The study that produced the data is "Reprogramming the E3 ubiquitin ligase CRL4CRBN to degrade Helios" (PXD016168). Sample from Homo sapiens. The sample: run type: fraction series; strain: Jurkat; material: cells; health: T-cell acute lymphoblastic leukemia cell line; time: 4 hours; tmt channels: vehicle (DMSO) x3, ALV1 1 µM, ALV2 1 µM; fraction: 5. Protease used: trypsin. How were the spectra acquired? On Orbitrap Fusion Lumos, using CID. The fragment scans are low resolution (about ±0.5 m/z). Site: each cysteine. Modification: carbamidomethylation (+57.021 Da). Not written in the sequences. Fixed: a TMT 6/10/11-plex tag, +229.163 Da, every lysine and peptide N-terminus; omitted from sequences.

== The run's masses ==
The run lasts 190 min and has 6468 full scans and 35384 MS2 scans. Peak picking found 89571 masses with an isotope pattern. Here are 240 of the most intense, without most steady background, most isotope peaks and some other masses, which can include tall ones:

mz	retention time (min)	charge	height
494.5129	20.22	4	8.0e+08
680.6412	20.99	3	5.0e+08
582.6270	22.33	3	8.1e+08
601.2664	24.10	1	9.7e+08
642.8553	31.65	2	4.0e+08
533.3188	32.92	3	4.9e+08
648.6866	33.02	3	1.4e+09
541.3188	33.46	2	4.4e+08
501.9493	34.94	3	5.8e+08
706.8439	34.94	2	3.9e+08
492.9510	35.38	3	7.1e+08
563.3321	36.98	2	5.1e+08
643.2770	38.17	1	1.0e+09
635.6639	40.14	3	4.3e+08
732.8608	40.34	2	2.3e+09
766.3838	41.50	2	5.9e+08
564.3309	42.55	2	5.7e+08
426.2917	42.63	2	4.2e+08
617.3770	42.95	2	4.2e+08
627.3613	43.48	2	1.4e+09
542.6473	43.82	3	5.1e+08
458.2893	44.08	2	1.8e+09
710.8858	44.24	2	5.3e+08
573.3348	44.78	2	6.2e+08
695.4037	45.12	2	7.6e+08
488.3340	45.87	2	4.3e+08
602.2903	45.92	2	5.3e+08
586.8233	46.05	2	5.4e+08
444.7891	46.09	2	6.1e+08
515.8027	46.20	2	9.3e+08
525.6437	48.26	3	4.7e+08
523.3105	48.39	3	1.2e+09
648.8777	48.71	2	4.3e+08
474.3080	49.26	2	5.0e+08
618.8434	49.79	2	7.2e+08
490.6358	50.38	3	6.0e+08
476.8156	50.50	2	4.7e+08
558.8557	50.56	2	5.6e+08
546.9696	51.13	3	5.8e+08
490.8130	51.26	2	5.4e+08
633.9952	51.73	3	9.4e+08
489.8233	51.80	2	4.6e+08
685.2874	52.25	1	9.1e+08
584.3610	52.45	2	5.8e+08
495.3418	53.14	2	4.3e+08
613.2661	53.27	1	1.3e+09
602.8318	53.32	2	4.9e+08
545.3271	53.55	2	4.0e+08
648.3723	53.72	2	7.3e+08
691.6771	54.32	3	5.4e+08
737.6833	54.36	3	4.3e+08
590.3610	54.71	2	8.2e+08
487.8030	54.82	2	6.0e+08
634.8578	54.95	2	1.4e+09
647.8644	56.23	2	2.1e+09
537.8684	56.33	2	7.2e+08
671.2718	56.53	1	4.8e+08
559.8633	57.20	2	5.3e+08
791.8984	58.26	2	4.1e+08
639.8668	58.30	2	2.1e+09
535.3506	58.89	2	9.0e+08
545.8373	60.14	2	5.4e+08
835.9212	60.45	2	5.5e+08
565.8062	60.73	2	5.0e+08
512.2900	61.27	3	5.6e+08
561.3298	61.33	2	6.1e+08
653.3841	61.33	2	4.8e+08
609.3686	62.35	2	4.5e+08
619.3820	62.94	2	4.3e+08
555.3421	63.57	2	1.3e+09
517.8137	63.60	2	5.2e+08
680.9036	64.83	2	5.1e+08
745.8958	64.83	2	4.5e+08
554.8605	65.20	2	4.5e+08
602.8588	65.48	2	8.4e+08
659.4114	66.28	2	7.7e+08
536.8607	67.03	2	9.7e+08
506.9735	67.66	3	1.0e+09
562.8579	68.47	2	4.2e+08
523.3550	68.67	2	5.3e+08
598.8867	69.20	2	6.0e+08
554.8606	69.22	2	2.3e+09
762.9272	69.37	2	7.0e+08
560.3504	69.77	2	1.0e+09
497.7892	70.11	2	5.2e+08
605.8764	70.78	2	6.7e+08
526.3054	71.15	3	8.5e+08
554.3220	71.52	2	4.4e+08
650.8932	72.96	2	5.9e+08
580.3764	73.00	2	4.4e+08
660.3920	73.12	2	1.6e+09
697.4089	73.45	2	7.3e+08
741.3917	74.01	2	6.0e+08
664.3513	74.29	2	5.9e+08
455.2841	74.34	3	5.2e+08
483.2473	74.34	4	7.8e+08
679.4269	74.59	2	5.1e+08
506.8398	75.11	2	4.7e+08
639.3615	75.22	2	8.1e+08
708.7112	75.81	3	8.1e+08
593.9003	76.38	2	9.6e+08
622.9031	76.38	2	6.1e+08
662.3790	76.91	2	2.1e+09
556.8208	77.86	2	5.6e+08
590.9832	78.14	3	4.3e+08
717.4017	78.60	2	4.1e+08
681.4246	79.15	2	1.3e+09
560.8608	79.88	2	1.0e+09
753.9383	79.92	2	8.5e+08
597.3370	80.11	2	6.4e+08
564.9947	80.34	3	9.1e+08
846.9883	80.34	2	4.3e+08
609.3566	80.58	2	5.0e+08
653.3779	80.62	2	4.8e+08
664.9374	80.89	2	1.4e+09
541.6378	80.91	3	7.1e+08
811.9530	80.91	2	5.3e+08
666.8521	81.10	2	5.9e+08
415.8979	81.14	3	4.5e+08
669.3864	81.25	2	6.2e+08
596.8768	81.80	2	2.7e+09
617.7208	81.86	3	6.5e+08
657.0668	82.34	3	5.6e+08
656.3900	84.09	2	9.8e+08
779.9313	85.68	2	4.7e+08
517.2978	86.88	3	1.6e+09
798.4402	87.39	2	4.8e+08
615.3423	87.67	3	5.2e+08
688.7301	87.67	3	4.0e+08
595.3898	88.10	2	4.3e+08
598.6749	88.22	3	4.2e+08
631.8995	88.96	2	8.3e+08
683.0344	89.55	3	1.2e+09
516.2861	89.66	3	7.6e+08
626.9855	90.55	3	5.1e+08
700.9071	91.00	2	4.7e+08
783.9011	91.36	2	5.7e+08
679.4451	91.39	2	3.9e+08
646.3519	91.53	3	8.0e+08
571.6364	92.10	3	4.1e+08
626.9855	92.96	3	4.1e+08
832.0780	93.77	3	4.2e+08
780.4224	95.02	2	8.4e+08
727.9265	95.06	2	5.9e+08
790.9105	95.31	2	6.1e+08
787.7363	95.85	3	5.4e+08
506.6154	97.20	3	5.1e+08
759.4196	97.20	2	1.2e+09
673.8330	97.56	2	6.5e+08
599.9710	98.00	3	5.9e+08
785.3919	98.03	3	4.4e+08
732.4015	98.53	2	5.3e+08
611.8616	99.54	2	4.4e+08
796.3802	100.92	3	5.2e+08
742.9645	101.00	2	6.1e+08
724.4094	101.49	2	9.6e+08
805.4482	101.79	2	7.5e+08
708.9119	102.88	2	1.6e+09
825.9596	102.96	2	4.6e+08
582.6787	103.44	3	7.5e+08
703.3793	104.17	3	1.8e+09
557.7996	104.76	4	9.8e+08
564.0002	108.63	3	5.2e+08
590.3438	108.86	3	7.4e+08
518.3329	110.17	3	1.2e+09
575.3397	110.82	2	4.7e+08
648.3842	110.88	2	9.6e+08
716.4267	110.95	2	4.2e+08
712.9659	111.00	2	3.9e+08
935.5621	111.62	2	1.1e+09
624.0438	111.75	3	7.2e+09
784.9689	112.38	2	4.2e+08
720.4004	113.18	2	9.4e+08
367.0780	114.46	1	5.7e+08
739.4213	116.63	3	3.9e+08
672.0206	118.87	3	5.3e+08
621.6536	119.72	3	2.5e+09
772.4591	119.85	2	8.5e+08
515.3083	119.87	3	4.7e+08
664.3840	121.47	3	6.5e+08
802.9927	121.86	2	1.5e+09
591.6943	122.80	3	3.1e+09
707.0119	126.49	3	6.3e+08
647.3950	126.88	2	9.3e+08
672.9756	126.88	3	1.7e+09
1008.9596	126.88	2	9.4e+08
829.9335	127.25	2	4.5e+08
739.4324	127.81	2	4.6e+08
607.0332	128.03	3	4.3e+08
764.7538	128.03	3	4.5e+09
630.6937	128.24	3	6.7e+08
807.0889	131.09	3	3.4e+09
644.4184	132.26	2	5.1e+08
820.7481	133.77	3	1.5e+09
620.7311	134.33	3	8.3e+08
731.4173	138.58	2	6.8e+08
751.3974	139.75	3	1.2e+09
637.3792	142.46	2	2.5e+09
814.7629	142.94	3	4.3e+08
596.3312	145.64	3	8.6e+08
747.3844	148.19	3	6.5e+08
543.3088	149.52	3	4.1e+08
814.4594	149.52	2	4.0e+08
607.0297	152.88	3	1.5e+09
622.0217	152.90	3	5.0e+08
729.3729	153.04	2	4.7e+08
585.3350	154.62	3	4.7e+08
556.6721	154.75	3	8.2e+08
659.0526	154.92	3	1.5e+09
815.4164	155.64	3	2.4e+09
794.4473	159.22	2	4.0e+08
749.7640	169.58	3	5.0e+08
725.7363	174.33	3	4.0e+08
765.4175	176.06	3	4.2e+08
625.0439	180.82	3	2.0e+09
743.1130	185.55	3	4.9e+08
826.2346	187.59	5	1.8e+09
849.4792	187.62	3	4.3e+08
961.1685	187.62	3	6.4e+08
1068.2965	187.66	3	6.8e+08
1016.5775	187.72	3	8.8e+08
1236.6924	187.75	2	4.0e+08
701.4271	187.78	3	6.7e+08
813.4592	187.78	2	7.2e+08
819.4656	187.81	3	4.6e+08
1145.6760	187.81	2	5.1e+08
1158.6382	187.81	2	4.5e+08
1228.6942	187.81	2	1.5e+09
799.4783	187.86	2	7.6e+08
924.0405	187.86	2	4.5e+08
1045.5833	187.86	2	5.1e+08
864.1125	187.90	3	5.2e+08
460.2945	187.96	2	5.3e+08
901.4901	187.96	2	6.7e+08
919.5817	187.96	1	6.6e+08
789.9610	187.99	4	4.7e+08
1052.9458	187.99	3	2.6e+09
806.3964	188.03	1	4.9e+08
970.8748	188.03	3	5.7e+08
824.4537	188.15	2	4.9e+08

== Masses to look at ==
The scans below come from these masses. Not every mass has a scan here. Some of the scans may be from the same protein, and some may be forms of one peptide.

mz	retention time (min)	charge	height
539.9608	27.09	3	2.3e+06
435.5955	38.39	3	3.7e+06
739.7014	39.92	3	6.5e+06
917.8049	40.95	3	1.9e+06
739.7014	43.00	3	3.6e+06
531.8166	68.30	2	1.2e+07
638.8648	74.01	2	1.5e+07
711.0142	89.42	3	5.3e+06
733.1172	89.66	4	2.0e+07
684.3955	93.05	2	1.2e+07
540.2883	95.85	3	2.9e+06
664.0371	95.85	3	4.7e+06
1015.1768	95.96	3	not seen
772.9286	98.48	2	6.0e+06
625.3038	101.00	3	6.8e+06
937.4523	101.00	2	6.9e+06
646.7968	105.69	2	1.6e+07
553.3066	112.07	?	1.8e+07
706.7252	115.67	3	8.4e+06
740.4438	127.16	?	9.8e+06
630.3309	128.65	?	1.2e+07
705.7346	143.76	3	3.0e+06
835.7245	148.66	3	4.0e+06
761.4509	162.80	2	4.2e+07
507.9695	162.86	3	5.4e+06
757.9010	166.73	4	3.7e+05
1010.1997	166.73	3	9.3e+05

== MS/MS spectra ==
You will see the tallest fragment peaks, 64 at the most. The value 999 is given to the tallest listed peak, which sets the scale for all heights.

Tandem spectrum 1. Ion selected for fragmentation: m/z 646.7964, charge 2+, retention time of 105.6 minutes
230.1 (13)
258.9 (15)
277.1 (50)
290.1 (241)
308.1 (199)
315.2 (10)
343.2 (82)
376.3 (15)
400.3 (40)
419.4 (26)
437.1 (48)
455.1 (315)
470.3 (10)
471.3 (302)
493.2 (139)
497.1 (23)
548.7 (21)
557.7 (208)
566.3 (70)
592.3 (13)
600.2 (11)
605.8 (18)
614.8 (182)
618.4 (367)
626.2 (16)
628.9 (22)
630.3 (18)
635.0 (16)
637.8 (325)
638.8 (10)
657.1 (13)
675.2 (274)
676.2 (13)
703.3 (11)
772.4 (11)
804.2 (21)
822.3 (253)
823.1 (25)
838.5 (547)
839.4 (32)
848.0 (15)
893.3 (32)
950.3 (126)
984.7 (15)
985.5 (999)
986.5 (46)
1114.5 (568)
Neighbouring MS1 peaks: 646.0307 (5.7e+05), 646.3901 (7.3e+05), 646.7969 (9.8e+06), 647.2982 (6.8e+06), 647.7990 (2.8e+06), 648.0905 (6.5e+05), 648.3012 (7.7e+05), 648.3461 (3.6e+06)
Best match: IGAFGYM(+15.99)EC
Confidence: almost certain
Protein: Transforming protein RhoA (RHOA, P61586)
Fragment ions:
  290.1 y2-18
  308.1 y2
  315.2 a1
  343.2 b1
  400.3 b2
  437.1 y3-18
  455.1 y3
  471.3 b3
  618.4 b4
  637.8 precursor-18^2
  675.2 y5
  676.2 y5 13C
  804.2 y6-18
  822.3 y6
  823.1 y6 13C
  838.5 b6
  839.4 b6 13C
  893.3 y7
  950.3 y8
  985.5 b7
  986.5 b7 13C
  1114.5 b8

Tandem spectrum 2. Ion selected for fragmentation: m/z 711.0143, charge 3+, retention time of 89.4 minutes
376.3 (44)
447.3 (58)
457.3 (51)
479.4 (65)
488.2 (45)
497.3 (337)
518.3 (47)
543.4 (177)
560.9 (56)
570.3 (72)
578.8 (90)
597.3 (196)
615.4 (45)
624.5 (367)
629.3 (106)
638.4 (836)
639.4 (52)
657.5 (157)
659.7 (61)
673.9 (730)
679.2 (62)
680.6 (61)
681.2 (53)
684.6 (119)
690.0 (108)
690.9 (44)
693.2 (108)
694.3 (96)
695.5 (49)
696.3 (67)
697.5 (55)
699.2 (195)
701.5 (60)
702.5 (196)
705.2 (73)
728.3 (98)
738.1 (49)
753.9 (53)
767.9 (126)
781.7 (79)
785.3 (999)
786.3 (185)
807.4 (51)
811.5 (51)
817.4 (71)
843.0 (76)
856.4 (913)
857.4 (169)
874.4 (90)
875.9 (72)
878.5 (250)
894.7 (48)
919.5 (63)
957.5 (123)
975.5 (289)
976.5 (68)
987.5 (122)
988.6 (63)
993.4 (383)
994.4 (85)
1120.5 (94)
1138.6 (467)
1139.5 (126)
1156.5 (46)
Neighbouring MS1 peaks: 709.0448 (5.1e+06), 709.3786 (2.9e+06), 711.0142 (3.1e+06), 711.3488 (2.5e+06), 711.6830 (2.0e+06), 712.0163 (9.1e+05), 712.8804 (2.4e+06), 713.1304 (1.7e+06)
Best match: LNLSCGTYHAGMSFSTR
Confidence: almost certain
Protein: Bifunctional 3'-5' exonuclease/ATP-dependent helicase WRN (WRN, Q14191)
Fragment ions:
  457.3 b2
  497.3 y9^2
  570.3 b3
  578.8 y10^2
  597.3 y5
  629.3 y11^2 or b9-18^2
  638.4 b9^2
  657.5 b4 or y12^2
  673.9 b10^2
  702.5 b11^2
  728.3 y6
  767.9 b12^2
  785.3 y7
  786.3 y7 13C
  811.5 b13^2
  817.4 b5
  856.4 y8
  857.4 y8 13C
  874.4 b6
  957.5 b7-18
  975.5 b7
  976.5 b7 13C
  993.4 y9
  994.4 y9 13C
  1120.5 b8-18
  1138.6 b8
  1139.5 b8 13C
  1156.5 y10

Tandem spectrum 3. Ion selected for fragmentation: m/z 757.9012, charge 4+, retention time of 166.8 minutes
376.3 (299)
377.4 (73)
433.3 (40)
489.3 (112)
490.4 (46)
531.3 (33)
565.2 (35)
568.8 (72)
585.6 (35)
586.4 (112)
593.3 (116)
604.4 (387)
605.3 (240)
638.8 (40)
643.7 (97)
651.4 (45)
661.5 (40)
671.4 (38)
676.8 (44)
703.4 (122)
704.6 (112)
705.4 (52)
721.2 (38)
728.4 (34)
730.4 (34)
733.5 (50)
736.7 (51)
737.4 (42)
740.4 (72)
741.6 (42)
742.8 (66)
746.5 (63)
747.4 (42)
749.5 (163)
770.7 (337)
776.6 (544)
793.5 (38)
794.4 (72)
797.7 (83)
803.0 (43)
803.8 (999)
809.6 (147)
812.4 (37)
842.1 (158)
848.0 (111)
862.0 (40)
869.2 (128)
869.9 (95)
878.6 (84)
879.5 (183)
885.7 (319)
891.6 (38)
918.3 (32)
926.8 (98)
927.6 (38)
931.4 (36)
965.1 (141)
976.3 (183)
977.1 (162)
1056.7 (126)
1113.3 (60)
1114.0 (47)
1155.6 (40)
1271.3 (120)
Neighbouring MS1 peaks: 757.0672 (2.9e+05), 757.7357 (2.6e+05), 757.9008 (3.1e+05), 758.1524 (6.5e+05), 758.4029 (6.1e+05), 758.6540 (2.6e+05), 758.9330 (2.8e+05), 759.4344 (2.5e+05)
Best match: FGINIPSPEHSNTIDVCNTVDIK
Confidence: almost certain
Protein: E3 ubiquitin-protein ligase MSL2 (MSL2, Q9HCI7)
Fragment ions:
  376.3 y1
  489.3 y2
  490.4 y2 13C
  586.4 y3-18
  604.4 y3
  703.4 y4
  803.8 b13-18^2 or b13-17^2
  812.4 b13^2
  869.2 b14^2
  926.8 b15^2
  976.3 b16^2

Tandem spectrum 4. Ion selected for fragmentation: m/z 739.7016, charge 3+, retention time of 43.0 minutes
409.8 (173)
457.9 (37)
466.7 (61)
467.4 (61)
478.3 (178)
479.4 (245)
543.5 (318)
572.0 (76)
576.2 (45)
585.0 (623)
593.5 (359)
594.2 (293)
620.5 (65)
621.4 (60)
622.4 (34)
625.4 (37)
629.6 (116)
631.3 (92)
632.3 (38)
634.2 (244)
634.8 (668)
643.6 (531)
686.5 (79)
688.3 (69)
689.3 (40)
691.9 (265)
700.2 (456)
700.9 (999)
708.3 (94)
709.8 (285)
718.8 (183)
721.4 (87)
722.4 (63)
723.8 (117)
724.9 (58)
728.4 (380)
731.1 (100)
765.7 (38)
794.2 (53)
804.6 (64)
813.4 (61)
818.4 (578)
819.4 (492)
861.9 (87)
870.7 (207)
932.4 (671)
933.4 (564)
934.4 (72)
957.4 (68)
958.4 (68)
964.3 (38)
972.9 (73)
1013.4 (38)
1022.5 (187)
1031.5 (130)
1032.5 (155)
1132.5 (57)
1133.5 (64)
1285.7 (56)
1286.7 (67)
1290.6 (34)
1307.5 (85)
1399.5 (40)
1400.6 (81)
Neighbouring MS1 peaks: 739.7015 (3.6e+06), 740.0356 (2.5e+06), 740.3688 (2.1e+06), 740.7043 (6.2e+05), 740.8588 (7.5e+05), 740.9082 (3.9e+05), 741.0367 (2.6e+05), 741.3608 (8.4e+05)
Best match: HYTGPGDQTVNPQN(+0.98)GFVR
Confidence: more likely than not
Could also be: HYTGPGDQTVNPQ(+0.98)NGFVR (less likely)
Protein: Probable ATP-dependent RNA helicase DDX20 (DDX20, Q9UHI6)
Fragment ions, assuming the first:
  409.8 y7^2
  466.7 y8^2
  478.3 y4
  479.4 b7^2
  543.5 b8^2
  576.2 y5-17
  585.0 b9-18^2
  594.2 b9^2
  631.3 b3
  632.3 b3 13C
  634.8 b10-18^2 or b10-17^2
  643.6 b10^2
  700.2 b11^2
  708.3 y13-17^2 or y13-18^2
  721.4 y6
  818.4 y7
  870.7 b14^2
  932.4 y8
  957.4 b7
  1022.5 b17^2
  1031.5 y9
  1132.5 y10
  1285.7 b10
  1399.5 b11

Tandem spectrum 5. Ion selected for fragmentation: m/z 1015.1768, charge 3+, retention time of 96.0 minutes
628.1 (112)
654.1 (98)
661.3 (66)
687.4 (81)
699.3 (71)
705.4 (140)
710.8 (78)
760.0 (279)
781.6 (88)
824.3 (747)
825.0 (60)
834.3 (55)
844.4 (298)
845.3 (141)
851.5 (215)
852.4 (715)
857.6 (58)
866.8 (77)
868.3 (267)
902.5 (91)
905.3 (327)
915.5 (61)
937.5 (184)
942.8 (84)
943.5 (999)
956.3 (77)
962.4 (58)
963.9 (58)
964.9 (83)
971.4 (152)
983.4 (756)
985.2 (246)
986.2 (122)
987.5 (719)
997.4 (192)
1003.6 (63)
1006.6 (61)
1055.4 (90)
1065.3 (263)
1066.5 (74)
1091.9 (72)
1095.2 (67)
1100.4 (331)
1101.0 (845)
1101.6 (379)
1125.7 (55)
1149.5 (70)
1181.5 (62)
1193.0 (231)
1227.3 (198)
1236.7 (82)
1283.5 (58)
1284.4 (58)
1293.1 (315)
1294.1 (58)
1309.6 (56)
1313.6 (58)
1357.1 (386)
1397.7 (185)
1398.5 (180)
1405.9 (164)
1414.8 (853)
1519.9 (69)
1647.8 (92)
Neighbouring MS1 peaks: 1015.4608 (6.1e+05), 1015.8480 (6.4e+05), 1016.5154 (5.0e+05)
Best match: ALLHQTLYHPDQPPQCAPSSLQDPT
Confidence: almost certain
Protein: KICSTOR complex protein ITFG2 (ITFG2, Q969R8)
Fragment ions:
  654.1 b9^2
  760.0 b11^2
  824.3 b12^2
  844.4 y8
  845.3 y8 13C
  905.3 b22^3
  915.5 y9
  943.5 b23^3
  985.2 b15^2
  1006.6 b7
  1065.3 b16^2
  1101.0 b17^2
  1181.5 y21-18^2
  1193.0 b19^2
  1227.3 b20-18^2
  1293.1 b21^2
  1357.1 b22^2
  1397.7 y13
  1398.5 y13 13C

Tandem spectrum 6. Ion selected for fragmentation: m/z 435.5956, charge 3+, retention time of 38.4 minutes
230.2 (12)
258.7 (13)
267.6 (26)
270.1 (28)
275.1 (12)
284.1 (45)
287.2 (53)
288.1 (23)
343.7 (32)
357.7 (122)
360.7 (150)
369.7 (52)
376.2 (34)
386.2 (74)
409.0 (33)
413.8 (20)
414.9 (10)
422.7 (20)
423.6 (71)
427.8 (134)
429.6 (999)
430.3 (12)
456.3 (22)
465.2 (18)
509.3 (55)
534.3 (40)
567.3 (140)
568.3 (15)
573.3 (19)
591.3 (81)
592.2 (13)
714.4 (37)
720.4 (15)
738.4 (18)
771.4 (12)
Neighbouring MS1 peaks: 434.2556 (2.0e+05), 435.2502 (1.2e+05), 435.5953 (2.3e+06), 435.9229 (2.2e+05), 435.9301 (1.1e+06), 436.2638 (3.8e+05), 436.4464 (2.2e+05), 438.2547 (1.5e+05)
Best match: HSLFGTGK
Confidence: highly likely
Protein: Bifunctional 3'-5' exonuclease/ATP-dependent helicase WRN (WRN, Q14191)
Fragment ions:
  267.6 y3^2
  284.1 b3^2
  287.2 y4-18^2
  357.7 b4^2
  360.7 y5-18^2
  369.7 y5^2
  376.2 y1
  386.2 b5^2
  427.8 b6-18^2
  429.6 precursor-18^3
  456.3 b7-18^2
  534.3 y3
  567.3 b3
  568.3 b3 13C
  591.3 y4
  592.2 y4 13C
  714.4 b4
  738.4 y5
  771.4 b5

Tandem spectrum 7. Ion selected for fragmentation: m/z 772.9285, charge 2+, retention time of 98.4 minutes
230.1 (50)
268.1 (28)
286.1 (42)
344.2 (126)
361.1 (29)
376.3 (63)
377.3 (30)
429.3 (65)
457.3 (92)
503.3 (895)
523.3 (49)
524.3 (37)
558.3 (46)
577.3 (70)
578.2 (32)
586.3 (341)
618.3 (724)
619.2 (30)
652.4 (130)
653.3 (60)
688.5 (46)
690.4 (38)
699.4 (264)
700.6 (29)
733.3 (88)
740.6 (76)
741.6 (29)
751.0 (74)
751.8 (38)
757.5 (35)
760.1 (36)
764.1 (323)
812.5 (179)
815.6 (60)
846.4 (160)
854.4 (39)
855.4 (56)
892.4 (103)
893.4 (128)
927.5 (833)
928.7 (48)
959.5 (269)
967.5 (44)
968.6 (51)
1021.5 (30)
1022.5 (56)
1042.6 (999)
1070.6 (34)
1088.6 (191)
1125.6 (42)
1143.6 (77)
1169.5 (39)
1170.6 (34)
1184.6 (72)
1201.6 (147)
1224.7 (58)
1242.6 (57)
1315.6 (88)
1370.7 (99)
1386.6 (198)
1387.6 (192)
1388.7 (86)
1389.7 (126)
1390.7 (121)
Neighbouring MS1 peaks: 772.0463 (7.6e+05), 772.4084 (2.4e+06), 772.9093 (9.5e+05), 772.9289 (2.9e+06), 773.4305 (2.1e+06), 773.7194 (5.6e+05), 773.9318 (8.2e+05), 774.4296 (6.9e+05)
Best match: NLEILDDTVQR
Confidence: almost certain
Protein: Bifunctional 3'-5' exonuclease/ATP-dependent helicase WRN (WRN, Q14191)
Fragment ions:
  286.1 y2-17
  344.2 b1
  429.3 a2
  457.3 b2
  503.3 y4
  558.3 a3
  586.3 b3
  618.3 y5
  619.2 y5 13C
  699.4 b4
  733.3 y6
  764.1 precursor-18^2
  812.5 b5
  846.4 y7
  927.5 b6
  959.5 y8
  1042.6 b7
  1070.6 y9-18
  1088.6 y9
  1125.6 b8-18
  1143.6 b8
  1184.6 y10-17
  1201.6 y10
  1224.7 b9-18
  1242.6 b9
  1370.7 b10

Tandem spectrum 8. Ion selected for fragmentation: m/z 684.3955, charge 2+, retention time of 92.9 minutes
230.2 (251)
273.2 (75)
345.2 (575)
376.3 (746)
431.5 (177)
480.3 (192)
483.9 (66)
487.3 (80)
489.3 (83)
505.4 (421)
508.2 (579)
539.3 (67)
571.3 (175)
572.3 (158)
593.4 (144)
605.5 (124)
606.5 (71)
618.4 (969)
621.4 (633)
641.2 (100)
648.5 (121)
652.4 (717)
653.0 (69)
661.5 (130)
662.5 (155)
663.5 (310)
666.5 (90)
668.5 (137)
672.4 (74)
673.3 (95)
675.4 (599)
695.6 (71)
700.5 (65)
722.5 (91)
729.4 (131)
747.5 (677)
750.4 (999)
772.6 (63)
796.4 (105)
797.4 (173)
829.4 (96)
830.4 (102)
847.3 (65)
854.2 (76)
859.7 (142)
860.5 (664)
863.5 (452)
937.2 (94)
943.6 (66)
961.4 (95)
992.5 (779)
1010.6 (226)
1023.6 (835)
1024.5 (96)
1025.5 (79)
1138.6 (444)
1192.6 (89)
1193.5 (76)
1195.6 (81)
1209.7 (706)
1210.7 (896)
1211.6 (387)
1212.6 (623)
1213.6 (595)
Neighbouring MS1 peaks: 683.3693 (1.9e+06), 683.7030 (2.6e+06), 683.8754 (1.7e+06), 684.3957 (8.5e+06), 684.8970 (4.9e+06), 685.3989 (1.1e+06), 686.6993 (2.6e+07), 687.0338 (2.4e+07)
Best match: DYLELEK
Confidence: almost certain
Protein: Protein HEXIM2 (HEXIM2, Q96MH2)
Fragment ions:
  345.2 b1
  376.3 y1
  480.3 a2
  487.3 y2-18
  505.4 y2
  508.2 b2
  593.4 a3
  618.4 y3
  621.4 b3
  675.4 precursor-18^2
  729.4 y4-18
  747.5 y4
  750.4 b4
  860.5 y5
  863.5 b5
  992.5 b6
  1023.6 y6
  1024.5 y6 13C

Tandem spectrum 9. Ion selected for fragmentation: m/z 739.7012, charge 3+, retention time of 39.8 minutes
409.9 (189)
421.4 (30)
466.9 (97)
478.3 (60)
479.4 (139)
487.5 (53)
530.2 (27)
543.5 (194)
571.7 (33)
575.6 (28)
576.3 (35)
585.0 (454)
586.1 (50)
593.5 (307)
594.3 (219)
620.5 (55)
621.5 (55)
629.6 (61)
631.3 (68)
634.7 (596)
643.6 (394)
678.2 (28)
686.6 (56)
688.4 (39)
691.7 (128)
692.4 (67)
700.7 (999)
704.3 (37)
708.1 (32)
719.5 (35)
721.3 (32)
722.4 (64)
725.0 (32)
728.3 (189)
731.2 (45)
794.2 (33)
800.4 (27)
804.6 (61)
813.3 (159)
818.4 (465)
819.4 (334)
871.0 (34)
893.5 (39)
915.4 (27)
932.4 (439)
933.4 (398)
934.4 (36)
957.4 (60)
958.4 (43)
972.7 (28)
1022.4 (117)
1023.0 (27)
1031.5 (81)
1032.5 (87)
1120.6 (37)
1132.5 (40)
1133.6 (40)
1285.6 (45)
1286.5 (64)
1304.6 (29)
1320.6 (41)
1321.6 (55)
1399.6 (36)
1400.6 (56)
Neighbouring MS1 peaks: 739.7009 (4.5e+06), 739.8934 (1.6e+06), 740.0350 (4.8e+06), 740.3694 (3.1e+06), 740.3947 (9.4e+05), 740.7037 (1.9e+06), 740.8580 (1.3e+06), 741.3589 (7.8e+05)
Best match: HYTGPGDQTVNPQN(+0.98)GFVR
Confidence: highly likely
Could also be: HYTGPGDQTVNPQ(+0.98)NGFVR (less likely)
Protein: Probable ATP-dependent RNA helicase DDX20 (DDX20, Q9UHI6)
Fragment ions, assuming the first:
  409.9 y7^2
  466.9 y8^2
  478.3 y4
  479.4 b7^2
  530.2 b2
  543.5 b8^2
  576.3 y5-17
  585.0 b9-18^2
  593.5 b9^2
  631.3 b3
  643.6 b10^2
  691.7 b11-18^2 or b11-17^2
  700.7 b11^2
  704.3 y6-17
  721.3 y6
  800.4 y7-18
  813.3 b13^2
  818.4 y7
  915.4 y8-17
  932.4 y8
  957.4 b7
  958.4 b7 13C
  1022.4 b17^2
  1031.5 y9
  1132.5 y10
  1285.6 b10
  1399.6 b11

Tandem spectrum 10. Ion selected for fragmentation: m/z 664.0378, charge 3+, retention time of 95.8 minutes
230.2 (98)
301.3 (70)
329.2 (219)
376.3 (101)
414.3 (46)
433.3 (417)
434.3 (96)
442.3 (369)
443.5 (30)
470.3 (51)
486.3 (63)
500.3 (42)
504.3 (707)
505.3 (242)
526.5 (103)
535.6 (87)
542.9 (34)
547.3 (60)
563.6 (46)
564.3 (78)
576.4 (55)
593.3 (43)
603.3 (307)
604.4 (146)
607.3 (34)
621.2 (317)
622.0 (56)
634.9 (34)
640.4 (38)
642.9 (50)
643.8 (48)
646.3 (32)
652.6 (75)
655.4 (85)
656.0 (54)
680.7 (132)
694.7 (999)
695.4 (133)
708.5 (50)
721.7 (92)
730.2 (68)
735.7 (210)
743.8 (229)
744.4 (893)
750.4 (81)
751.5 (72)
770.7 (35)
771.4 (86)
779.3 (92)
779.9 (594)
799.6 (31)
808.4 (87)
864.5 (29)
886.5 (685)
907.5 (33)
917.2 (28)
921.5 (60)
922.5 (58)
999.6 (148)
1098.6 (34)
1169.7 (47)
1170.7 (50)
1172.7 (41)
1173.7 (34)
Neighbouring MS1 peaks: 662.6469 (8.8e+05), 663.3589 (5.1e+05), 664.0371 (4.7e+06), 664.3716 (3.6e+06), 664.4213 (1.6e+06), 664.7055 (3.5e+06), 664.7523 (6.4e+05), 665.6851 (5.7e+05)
Best match: AHLGSCTLGNFVAGK
Confidence: highly likely
Protein: Zinc finger protein 512 (ZNF512, Q96ME7)
Fragment ions:
  301.3 b1
  376.3 y1
  433.3 y2
  434.3 y2 13C
  486.3 y3-18
  504.3 y3
  505.3 y3 13C
  526.5 b8-18^2
  535.6 b8^2
  603.3 y4
  604.4 y4 13C
  621.2 b10^2
  694.7 b11^2
  743.8 b12^2
  750.4 y5
  779.3 b13^2
  864.5 y6
  921.5 y7

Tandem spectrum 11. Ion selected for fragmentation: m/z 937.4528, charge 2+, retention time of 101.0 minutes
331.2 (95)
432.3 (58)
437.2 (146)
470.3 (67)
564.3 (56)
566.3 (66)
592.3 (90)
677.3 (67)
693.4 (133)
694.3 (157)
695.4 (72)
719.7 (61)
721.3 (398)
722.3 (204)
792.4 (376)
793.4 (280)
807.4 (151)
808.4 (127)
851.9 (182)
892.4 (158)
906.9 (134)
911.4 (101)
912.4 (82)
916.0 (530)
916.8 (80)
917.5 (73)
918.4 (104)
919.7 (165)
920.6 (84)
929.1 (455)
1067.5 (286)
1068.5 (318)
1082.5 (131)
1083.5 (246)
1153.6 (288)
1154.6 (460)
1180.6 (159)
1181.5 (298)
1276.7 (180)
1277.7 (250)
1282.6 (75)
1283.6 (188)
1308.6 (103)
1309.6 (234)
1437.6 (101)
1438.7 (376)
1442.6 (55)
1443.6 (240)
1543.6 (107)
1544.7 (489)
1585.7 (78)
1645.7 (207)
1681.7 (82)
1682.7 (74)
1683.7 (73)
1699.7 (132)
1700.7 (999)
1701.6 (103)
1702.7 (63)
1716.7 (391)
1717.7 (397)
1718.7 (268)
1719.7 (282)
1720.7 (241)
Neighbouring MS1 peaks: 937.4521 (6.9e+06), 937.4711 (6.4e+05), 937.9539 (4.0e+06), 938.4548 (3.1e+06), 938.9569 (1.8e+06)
Best match: TTCEAFQLQEFDR
Confidence: almost certain
Protein: Proline-serine-threonine phosphatase-interacting protein 1 (PSTPIP1, O43586)
Fragment ions:
  331.2 b1
  432.3 b2
  437.2 y3
  564.3 a3
  566.3 y4
  592.3 b3
  677.3 y5-17
  693.4 a4
  694.3 y5
  695.4 y5 13C
  721.3 b4
  722.3 b4 13C
  792.4 b5
  807.4 y6
  911.4 a6
  917.5 y7-18
  918.4 y7-17
  1067.5 b7
  1082.5 y8
  1153.6 y9
  1180.6 b8
  1282.6 y10
  1308.6 b9
  1437.6 b10
  1442.6 y11
  1543.6 y12
  1681.7 b12-18
  1699.7 b12

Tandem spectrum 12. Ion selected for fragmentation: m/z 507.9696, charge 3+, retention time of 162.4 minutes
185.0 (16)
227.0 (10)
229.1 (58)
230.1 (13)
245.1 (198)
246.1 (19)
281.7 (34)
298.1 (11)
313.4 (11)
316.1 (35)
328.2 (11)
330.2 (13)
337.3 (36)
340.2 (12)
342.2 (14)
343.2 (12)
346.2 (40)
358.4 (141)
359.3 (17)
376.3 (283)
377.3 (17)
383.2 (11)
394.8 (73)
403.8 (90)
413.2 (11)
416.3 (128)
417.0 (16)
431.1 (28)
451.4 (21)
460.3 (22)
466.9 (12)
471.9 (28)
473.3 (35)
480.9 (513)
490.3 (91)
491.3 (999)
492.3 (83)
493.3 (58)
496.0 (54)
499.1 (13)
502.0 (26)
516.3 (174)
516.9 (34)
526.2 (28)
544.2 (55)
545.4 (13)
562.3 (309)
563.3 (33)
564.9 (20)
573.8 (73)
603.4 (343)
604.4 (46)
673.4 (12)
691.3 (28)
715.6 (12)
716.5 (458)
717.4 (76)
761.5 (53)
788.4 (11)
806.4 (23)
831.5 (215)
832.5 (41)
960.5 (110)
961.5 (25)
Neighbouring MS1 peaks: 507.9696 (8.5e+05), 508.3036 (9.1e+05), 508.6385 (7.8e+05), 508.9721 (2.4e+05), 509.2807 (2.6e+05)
Best match: LFILDEADK
Confidence: almost certain
Protein: Probable ATP-dependent RNA helicase DDX20 (DDX20, Q9UHI6)
Fragment ions:
  281.7 y3^2
  337.3 y4-18^2
  346.2 y4^2
  376.3 y1
  377.3 y1 13C
  394.8 y5-18^2
  403.8 y5^2
  416.3 b5^2
  460.3 y6^2
  471.9 b6-18^2
  480.9 b6^2
  490.3 b2
  491.3 y2
  492.3 y2 13C
  516.3 b7^2
  544.2 y3-18
  545.4 y3-18 13C
  562.3 y3
  563.3 y3 13C
  573.8 b8^2
  603.4 b3
  604.4 b3 13C
  691.3 y4
  716.5 b4
  717.4 b4 13C
  806.4 y5
  831.5 b5
  832.5 b5 13C
  960.5 b6
  961.5 b6 13C

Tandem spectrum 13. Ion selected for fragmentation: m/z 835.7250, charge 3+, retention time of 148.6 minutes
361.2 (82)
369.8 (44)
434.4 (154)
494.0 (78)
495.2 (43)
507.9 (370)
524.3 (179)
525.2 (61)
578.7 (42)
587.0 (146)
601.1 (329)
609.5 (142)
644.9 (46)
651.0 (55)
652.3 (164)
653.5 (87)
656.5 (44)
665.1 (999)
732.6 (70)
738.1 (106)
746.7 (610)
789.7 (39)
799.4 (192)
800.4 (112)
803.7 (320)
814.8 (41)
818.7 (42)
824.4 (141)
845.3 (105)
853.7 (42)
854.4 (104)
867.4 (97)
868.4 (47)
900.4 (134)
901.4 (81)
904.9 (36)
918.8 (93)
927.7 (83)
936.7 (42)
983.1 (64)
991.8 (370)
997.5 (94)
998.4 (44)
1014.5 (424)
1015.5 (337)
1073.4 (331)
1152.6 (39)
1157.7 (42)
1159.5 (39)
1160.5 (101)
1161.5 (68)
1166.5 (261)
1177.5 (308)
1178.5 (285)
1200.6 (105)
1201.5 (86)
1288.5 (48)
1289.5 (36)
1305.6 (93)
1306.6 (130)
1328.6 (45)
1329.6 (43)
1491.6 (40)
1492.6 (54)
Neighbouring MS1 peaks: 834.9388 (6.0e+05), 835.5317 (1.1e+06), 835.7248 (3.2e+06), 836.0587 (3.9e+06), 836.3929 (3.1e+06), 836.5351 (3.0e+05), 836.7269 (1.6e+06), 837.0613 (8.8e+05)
Best match: QHNEEFWQYNTFQYWR
Confidence: almost certain
Protein: Uncharacterized protein C9orf40 (C9orf40, Q8IXQ3)
Fragment ions:
  361.2 y2
  369.8 b4^2
  434.4 b5^2
  507.9 b6^2 or y7^2
  524.3 y3
  525.2 y3 13C
  601.1 b7^2
  652.3 y4
  665.1 b8^2
  746.7 y10^2 or b9^2
  799.4 y5
  800.4 y5 13C
  803.7 b10^2
  867.4 b5
  868.4 b5 13C
  900.4 y6
  901.4 y6 13C
  927.7 b12^2
  991.8 b13^2
  997.5 b6-17 or y7-17
  1014.5 y7 or b6
  1073.4 b14^2
  1159.5 y8-18
  1160.5 y8-17
  1161.5 y8-17 13C
  1177.5 y8
  1178.5 y8 13C
  1200.6 b7
  1201.5 b7 13C
  1305.6 y9
  1328.6 b8
  1329.6 b8 13C

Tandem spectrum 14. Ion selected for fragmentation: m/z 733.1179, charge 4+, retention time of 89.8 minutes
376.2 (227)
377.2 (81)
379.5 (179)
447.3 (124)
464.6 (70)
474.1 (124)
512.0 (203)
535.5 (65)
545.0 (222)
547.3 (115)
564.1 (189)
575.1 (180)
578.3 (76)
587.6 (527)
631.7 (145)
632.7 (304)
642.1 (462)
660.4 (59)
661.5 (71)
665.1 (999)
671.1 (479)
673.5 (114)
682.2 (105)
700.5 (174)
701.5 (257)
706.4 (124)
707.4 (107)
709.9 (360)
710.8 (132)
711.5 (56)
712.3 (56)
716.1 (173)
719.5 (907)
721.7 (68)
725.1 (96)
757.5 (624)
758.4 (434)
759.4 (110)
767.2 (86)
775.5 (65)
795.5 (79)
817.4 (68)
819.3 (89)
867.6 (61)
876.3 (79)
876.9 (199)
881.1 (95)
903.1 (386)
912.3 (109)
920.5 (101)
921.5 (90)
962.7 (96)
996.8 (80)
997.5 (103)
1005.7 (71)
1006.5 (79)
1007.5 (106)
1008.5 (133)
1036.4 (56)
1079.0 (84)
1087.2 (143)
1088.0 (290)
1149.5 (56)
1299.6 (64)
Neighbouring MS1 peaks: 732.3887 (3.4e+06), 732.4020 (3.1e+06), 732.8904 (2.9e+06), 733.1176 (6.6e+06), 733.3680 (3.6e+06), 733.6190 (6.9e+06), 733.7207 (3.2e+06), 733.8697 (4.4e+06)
Best match: DRDSYQQCHIVGAYSYPIATLSR
Confidence: almost certain
Protein: Centrosomal protein of 41 kDa (CEP41, Q9BYV8)
Fragment ions:
  379.5 y7^2
  547.3 y5
  587.6 b13^3
  642.1 b8^2 or b14^3
  660.4 y6
  671.1 b15^3
  725.1 b16^3
  757.5 y7
  767.2 b10^2
  920.5 y8
  1005.7 b15^2
  1007.5 y9
  1087.2 b16^2

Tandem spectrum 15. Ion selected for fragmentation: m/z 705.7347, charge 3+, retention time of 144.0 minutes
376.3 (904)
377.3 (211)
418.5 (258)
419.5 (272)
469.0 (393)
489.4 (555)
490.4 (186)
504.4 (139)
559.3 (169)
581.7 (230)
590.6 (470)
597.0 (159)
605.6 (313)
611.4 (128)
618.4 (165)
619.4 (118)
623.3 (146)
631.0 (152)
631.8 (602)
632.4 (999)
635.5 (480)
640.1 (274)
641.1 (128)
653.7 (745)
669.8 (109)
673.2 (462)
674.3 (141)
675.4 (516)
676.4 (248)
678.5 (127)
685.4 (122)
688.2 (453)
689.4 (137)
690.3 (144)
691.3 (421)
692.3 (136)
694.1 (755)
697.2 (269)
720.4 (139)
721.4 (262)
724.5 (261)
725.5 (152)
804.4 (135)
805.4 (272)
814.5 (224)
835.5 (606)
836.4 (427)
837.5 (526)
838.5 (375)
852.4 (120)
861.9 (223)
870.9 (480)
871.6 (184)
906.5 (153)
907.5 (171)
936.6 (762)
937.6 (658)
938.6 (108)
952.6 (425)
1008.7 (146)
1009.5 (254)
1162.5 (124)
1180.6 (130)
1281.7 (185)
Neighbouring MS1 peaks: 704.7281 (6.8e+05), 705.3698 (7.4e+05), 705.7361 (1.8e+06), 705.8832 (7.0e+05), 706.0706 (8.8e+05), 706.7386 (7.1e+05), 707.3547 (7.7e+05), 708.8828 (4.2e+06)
Best match: PGNILLVDGTACGEIK
Confidence: almost certain
Protein: Serine/threonine-protein kinase tousled-like 1 (TLK1, Q9UKI8)
Fragment ions:
  376.3 y1
  377.3 y1 13C
  418.5 y5^2
  489.4 y2
  490.4 y2 13C
  504.4 y7^2
  590.6 y9^2
  605.6 b10^2
  611.4 b4
  618.4 y3
  640.1 y10^2
  675.4 y4
  676.4 y4 13C
  721.4 b12^2
  724.5 b5
  725.5 b5 13C
  835.5 y5
  837.5 b6
  870.9 b15^2
  906.5 y6
  936.6 b7
  1162.5 y9-17

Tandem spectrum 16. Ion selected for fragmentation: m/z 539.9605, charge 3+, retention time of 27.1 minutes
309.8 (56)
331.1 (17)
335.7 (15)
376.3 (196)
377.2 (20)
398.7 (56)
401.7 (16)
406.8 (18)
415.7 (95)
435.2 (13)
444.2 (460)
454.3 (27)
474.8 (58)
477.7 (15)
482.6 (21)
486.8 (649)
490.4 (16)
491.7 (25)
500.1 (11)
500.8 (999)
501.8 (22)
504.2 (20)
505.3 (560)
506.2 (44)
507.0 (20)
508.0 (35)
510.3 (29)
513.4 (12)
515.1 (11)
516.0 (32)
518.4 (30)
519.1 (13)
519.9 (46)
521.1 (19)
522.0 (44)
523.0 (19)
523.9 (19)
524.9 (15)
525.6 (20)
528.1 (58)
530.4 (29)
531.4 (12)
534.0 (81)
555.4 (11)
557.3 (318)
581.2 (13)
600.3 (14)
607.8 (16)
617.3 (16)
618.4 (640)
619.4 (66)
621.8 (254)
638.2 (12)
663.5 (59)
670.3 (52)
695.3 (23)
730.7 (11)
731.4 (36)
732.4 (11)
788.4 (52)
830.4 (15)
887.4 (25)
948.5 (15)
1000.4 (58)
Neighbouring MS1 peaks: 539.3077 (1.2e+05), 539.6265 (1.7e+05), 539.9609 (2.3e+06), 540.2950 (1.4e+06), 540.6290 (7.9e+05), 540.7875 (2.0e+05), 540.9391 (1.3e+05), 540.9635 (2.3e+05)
Best match: SHSECGIIEK
Confidence: almost certain
Protein: Probable ATP-dependent RNA helicase DDX20 (DDX20, Q9UHI6)
Fragment ions:
  309.8 y3^2
  376.3 y1
  377.2 y1 13C
  415.7 b5^2
  444.2 b6^2
  454.3 b2
  474.8 y6^2
  491.7 b7-18^2
  500.8 b7^2
  505.3 y2
  506.2 y2 13C
  530.4 y7-18^2
  534.0 precursor-18^3
  557.3 b8^2
  618.4 y3
  619.4 y3 13C
  621.8 b9^2
  670.3 b4
  731.4 y4
  732.4 y4 13C
  788.4 y5
  887.4 b6
  1000.4 b7

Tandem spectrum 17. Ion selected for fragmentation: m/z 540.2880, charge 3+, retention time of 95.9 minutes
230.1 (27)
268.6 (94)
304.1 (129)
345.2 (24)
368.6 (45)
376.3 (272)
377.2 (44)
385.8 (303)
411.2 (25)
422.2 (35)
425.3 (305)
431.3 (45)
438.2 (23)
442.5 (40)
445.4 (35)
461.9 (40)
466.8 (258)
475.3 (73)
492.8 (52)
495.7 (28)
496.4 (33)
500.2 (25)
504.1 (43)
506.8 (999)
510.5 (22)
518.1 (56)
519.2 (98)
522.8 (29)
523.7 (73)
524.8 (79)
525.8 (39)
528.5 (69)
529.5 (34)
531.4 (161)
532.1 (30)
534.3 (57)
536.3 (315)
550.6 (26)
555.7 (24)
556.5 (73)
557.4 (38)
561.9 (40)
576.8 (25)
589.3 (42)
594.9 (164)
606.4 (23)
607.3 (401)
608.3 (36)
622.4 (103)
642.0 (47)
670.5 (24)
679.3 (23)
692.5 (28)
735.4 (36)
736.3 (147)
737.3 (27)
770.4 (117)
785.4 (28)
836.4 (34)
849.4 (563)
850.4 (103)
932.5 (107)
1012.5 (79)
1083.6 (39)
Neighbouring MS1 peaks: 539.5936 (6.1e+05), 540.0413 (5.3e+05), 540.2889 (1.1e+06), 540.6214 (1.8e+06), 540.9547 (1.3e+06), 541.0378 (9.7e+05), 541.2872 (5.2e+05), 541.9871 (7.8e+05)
Best match: AFCAGLYACK
Confidence: almost certain
Protein: KICSTOR complex protein ITFG2 (ITFG2, Q969R8)
Fragment ions:
  268.6 y2^2
  304.1 y3^2
  368.6 b5^2
  376.3 y1
  377.2 y1 13C
  385.8 y4^2
  425.3 b6^2
  519.2 y2-17
  536.3 y2
  589.3 y3-18
  607.3 y3
  622.4 b9^2
  679.3 b4
  736.3 b5
  737.3 b5 13C
  770.4 y4
  849.4 b6
  850.4 b6 13C
  1012.5 b7
  1083.6 b8

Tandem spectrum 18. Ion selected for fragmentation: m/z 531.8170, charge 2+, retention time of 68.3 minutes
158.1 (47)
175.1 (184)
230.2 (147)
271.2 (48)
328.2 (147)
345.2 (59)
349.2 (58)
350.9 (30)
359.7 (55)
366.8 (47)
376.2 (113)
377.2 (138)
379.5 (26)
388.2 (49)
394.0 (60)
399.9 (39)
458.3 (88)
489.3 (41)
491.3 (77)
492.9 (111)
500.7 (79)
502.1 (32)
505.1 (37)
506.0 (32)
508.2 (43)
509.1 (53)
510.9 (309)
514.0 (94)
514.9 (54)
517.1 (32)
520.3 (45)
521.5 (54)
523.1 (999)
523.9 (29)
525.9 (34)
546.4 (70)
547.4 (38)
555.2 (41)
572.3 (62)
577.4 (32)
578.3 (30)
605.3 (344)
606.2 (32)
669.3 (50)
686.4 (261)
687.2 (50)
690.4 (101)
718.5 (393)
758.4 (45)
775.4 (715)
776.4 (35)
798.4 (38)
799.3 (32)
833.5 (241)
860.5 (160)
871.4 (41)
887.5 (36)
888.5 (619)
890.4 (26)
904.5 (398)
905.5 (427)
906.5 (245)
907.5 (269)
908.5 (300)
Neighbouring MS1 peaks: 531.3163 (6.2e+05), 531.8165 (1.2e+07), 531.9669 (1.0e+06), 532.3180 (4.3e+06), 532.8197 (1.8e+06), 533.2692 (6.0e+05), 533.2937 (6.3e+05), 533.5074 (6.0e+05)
Best match: FNNLGLR
Confidence: almost certain
Protein: Leucine-rich repeat-containing protein 14 (LRRC14, Q15048)
Fragment ions:
  158.1 y1-17
  175.1 y1
  271.2 y2-17
  328.2 y3-17
  345.2 y3
  349.2 a1
  377.2 b1
  458.3 y4
  491.3 b2
  523.1 precursor-18^2
  572.3 y5
  605.3 b3
  606.2 b3 13C
  669.3 y6-17
  686.4 y6
  687.2 y6 13C
  690.4 a4
  718.5 b4
  758.4 b5-17
  775.4 b5
  776.4 b5 13C
  860.5 a6
  871.4 b6-17
  888.5 b6

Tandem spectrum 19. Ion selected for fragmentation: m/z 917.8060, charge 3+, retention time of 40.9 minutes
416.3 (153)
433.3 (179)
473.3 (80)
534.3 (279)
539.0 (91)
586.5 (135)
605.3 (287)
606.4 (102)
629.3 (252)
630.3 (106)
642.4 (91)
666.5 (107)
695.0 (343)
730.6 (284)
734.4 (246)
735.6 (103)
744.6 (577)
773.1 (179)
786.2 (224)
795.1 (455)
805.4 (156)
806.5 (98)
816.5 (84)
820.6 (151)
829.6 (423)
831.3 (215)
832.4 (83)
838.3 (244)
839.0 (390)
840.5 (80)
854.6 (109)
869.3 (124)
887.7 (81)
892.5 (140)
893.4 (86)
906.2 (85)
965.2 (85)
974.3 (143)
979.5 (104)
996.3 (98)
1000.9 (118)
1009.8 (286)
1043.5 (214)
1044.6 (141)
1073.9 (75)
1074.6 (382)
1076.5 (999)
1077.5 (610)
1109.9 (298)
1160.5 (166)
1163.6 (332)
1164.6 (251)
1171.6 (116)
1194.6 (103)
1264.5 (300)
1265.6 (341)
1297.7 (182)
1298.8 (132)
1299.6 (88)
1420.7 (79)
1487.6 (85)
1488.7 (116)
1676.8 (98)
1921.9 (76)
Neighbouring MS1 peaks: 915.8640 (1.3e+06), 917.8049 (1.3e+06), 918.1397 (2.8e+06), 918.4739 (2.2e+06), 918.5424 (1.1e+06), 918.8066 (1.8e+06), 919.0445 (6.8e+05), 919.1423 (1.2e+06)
Best match: RQDSDLVQCGVTSPSSAEATGK
Confidence: almost certain
Protein: Chromobox protein homolog 8 (CBX8, Q9HC52)
Fragment ions:
  416.3 y2-17 or b5^2
  433.3 y2
  534.3 y3
  539.0 y9^2
  586.5 b8^2
  605.3 y4
  606.4 y4 13C
  629.3 b3
  630.3 b3 13C
  666.5 b9^2
  695.0 b10^2
  734.4 y5
  735.6 y5 13C
  744.6 b11^2
  795.1 b12^2
  805.4 y6
  806.5 y6 13C
  829.6 b13-18^2
  831.3 b5
  832.4 b5 13C
  838.3 b13^2
  892.5 y7
  893.4 y7 13C
  965.2 b16-18^2
  974.3 b16^2
  979.5 y8
  1000.9 b17-17^2 or b17-18^2
  1043.5 b7
  1044.6 b7 13C
  1073.9 b18^2
  1076.5 y9
  1077.5 y9 13C
  1109.9 b19^2
  1160.5 b20^2
  1163.6 y10
  1164.6 y10 13C
  1171.6 b8
  1264.5 y11
  1420.7 y13
  1487.6 b11

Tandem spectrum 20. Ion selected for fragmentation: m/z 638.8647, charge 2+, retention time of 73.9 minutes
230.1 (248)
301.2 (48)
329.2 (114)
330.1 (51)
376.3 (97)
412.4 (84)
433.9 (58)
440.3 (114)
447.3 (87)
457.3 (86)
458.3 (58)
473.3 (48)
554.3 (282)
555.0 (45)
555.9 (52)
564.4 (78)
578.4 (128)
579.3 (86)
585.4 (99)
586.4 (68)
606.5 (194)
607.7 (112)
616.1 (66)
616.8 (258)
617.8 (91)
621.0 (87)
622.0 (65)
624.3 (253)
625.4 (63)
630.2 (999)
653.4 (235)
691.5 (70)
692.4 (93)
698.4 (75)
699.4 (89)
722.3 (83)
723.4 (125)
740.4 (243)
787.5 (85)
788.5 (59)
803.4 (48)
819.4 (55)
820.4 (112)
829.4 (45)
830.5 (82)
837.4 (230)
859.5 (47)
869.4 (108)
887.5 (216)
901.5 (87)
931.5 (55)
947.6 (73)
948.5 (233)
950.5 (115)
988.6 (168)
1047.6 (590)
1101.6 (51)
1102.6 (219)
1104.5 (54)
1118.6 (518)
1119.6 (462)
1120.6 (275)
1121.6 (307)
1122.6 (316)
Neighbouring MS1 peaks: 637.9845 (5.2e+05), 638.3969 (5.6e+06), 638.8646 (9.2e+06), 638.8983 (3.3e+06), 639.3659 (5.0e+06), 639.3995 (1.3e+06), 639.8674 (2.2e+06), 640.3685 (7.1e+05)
Best match: PLNVSFTNR
Confidence: almost certain
Protein: Myc proto-oncogene protein (MYC, P01106)
Fragment ions:
  412.4 a2
  440.3 b2
  554.3 b3
  624.3 y5
  630.2 precursor-18^2
  653.4 b4
  723.4 y6
  740.4 b5
  819.4 y7-18
  837.4 y7
  859.5 a6
  869.4 b6-18
  887.5 b6
  950.5 y8
  988.6 b7
  1102.6 b8

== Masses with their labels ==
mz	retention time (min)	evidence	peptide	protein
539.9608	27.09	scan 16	SHSECGIIEK	DDX20
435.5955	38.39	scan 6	HSLFGTGK	WRN
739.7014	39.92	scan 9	HYTGPGDQTVNPQN(+0.98)GFVR (site uncertain)	DDX20
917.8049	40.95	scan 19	RQDSDLVQCGVTSPSSAEATGK	CBX8
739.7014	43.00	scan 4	HYTGPGDQTVNPQN(+0.98)GFVR (site uncertain)	DDX20
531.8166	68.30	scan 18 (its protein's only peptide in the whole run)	FNNLGLR	LRRC14 (rests on one peptide)
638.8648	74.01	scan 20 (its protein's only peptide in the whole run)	PLNVSFTNR	MYC (rests on one peptide)
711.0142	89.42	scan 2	LNLSCGTYHAGMSFSTR	WRN
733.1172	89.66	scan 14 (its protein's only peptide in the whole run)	DRDSYQQCHIVGAYSYPIATLSR	CEP41 (rests on one peptide)
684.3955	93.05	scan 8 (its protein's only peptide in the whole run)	DYLELEK	HEXIM2 (rests on one peptide)
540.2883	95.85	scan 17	AFCAGLYACK	ITFG2
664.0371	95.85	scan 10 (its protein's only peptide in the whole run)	AHLGSCTLGNFVAGK	ZNF512 (rests on one peptide)
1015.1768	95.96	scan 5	ALLHQTLYHPDQPPQCAPSSLQDPT	ITFG2
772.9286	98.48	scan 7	NLEILDDTVQR	WRN
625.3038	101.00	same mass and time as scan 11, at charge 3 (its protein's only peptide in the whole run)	TTCEAFQLQEFDR	PSTPIP1 (rests on one peptide)
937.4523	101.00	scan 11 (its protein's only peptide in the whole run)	TTCEAFQLQEFDR	PSTPIP1 (rests on one peptide)
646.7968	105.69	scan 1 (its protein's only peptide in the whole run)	IGAFGYM(+15.99)EC	RHOA (rests on one peptide)
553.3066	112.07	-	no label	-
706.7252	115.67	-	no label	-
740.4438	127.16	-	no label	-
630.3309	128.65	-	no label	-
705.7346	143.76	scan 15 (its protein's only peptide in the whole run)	PGNILLVDGTACGEIK	TLK1 (rests on one peptide)
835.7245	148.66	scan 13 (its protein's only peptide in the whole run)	QHNEEFWQYNTFQYWR	C9orf40 (rests on one peptide)
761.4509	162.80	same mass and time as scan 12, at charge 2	LFILDEADK	DDX20
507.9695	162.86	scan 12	LFILDEADK	DDX20
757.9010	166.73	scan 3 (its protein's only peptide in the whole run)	FGINIPSPEHSNTIDVCNTVDIK	MSL2 (rests on one peptide)
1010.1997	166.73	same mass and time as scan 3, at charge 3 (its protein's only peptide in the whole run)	FGINIPSPEHSNTIDVCNTVDIK	MSL2 (rests on one peptide)

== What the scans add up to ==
- Scans 2, 6 and 7: 3 peptides of Bifunctional 3'-5' exonuclease/ATP-dependent helicase WRN (WRN, Q14191). These scans cover residues 226-236, 787-803 and 1001-1008 of its 1432 residues.
- Scans 4, 9, 12 and 16: 3 peptides of Probable ATP-dependent RNA helicase DDX20 (DDX20, Q9UHI6). These scans cover residues 207-215, 520-529 and 615-632 of its 824 residues.
- Scans 5 and 17: 2 peptides of KICSTOR complex protein ITFG2 (ITFG2, Q969R8). These scans cover residues 352-361 and 423-447 of its 447 residues.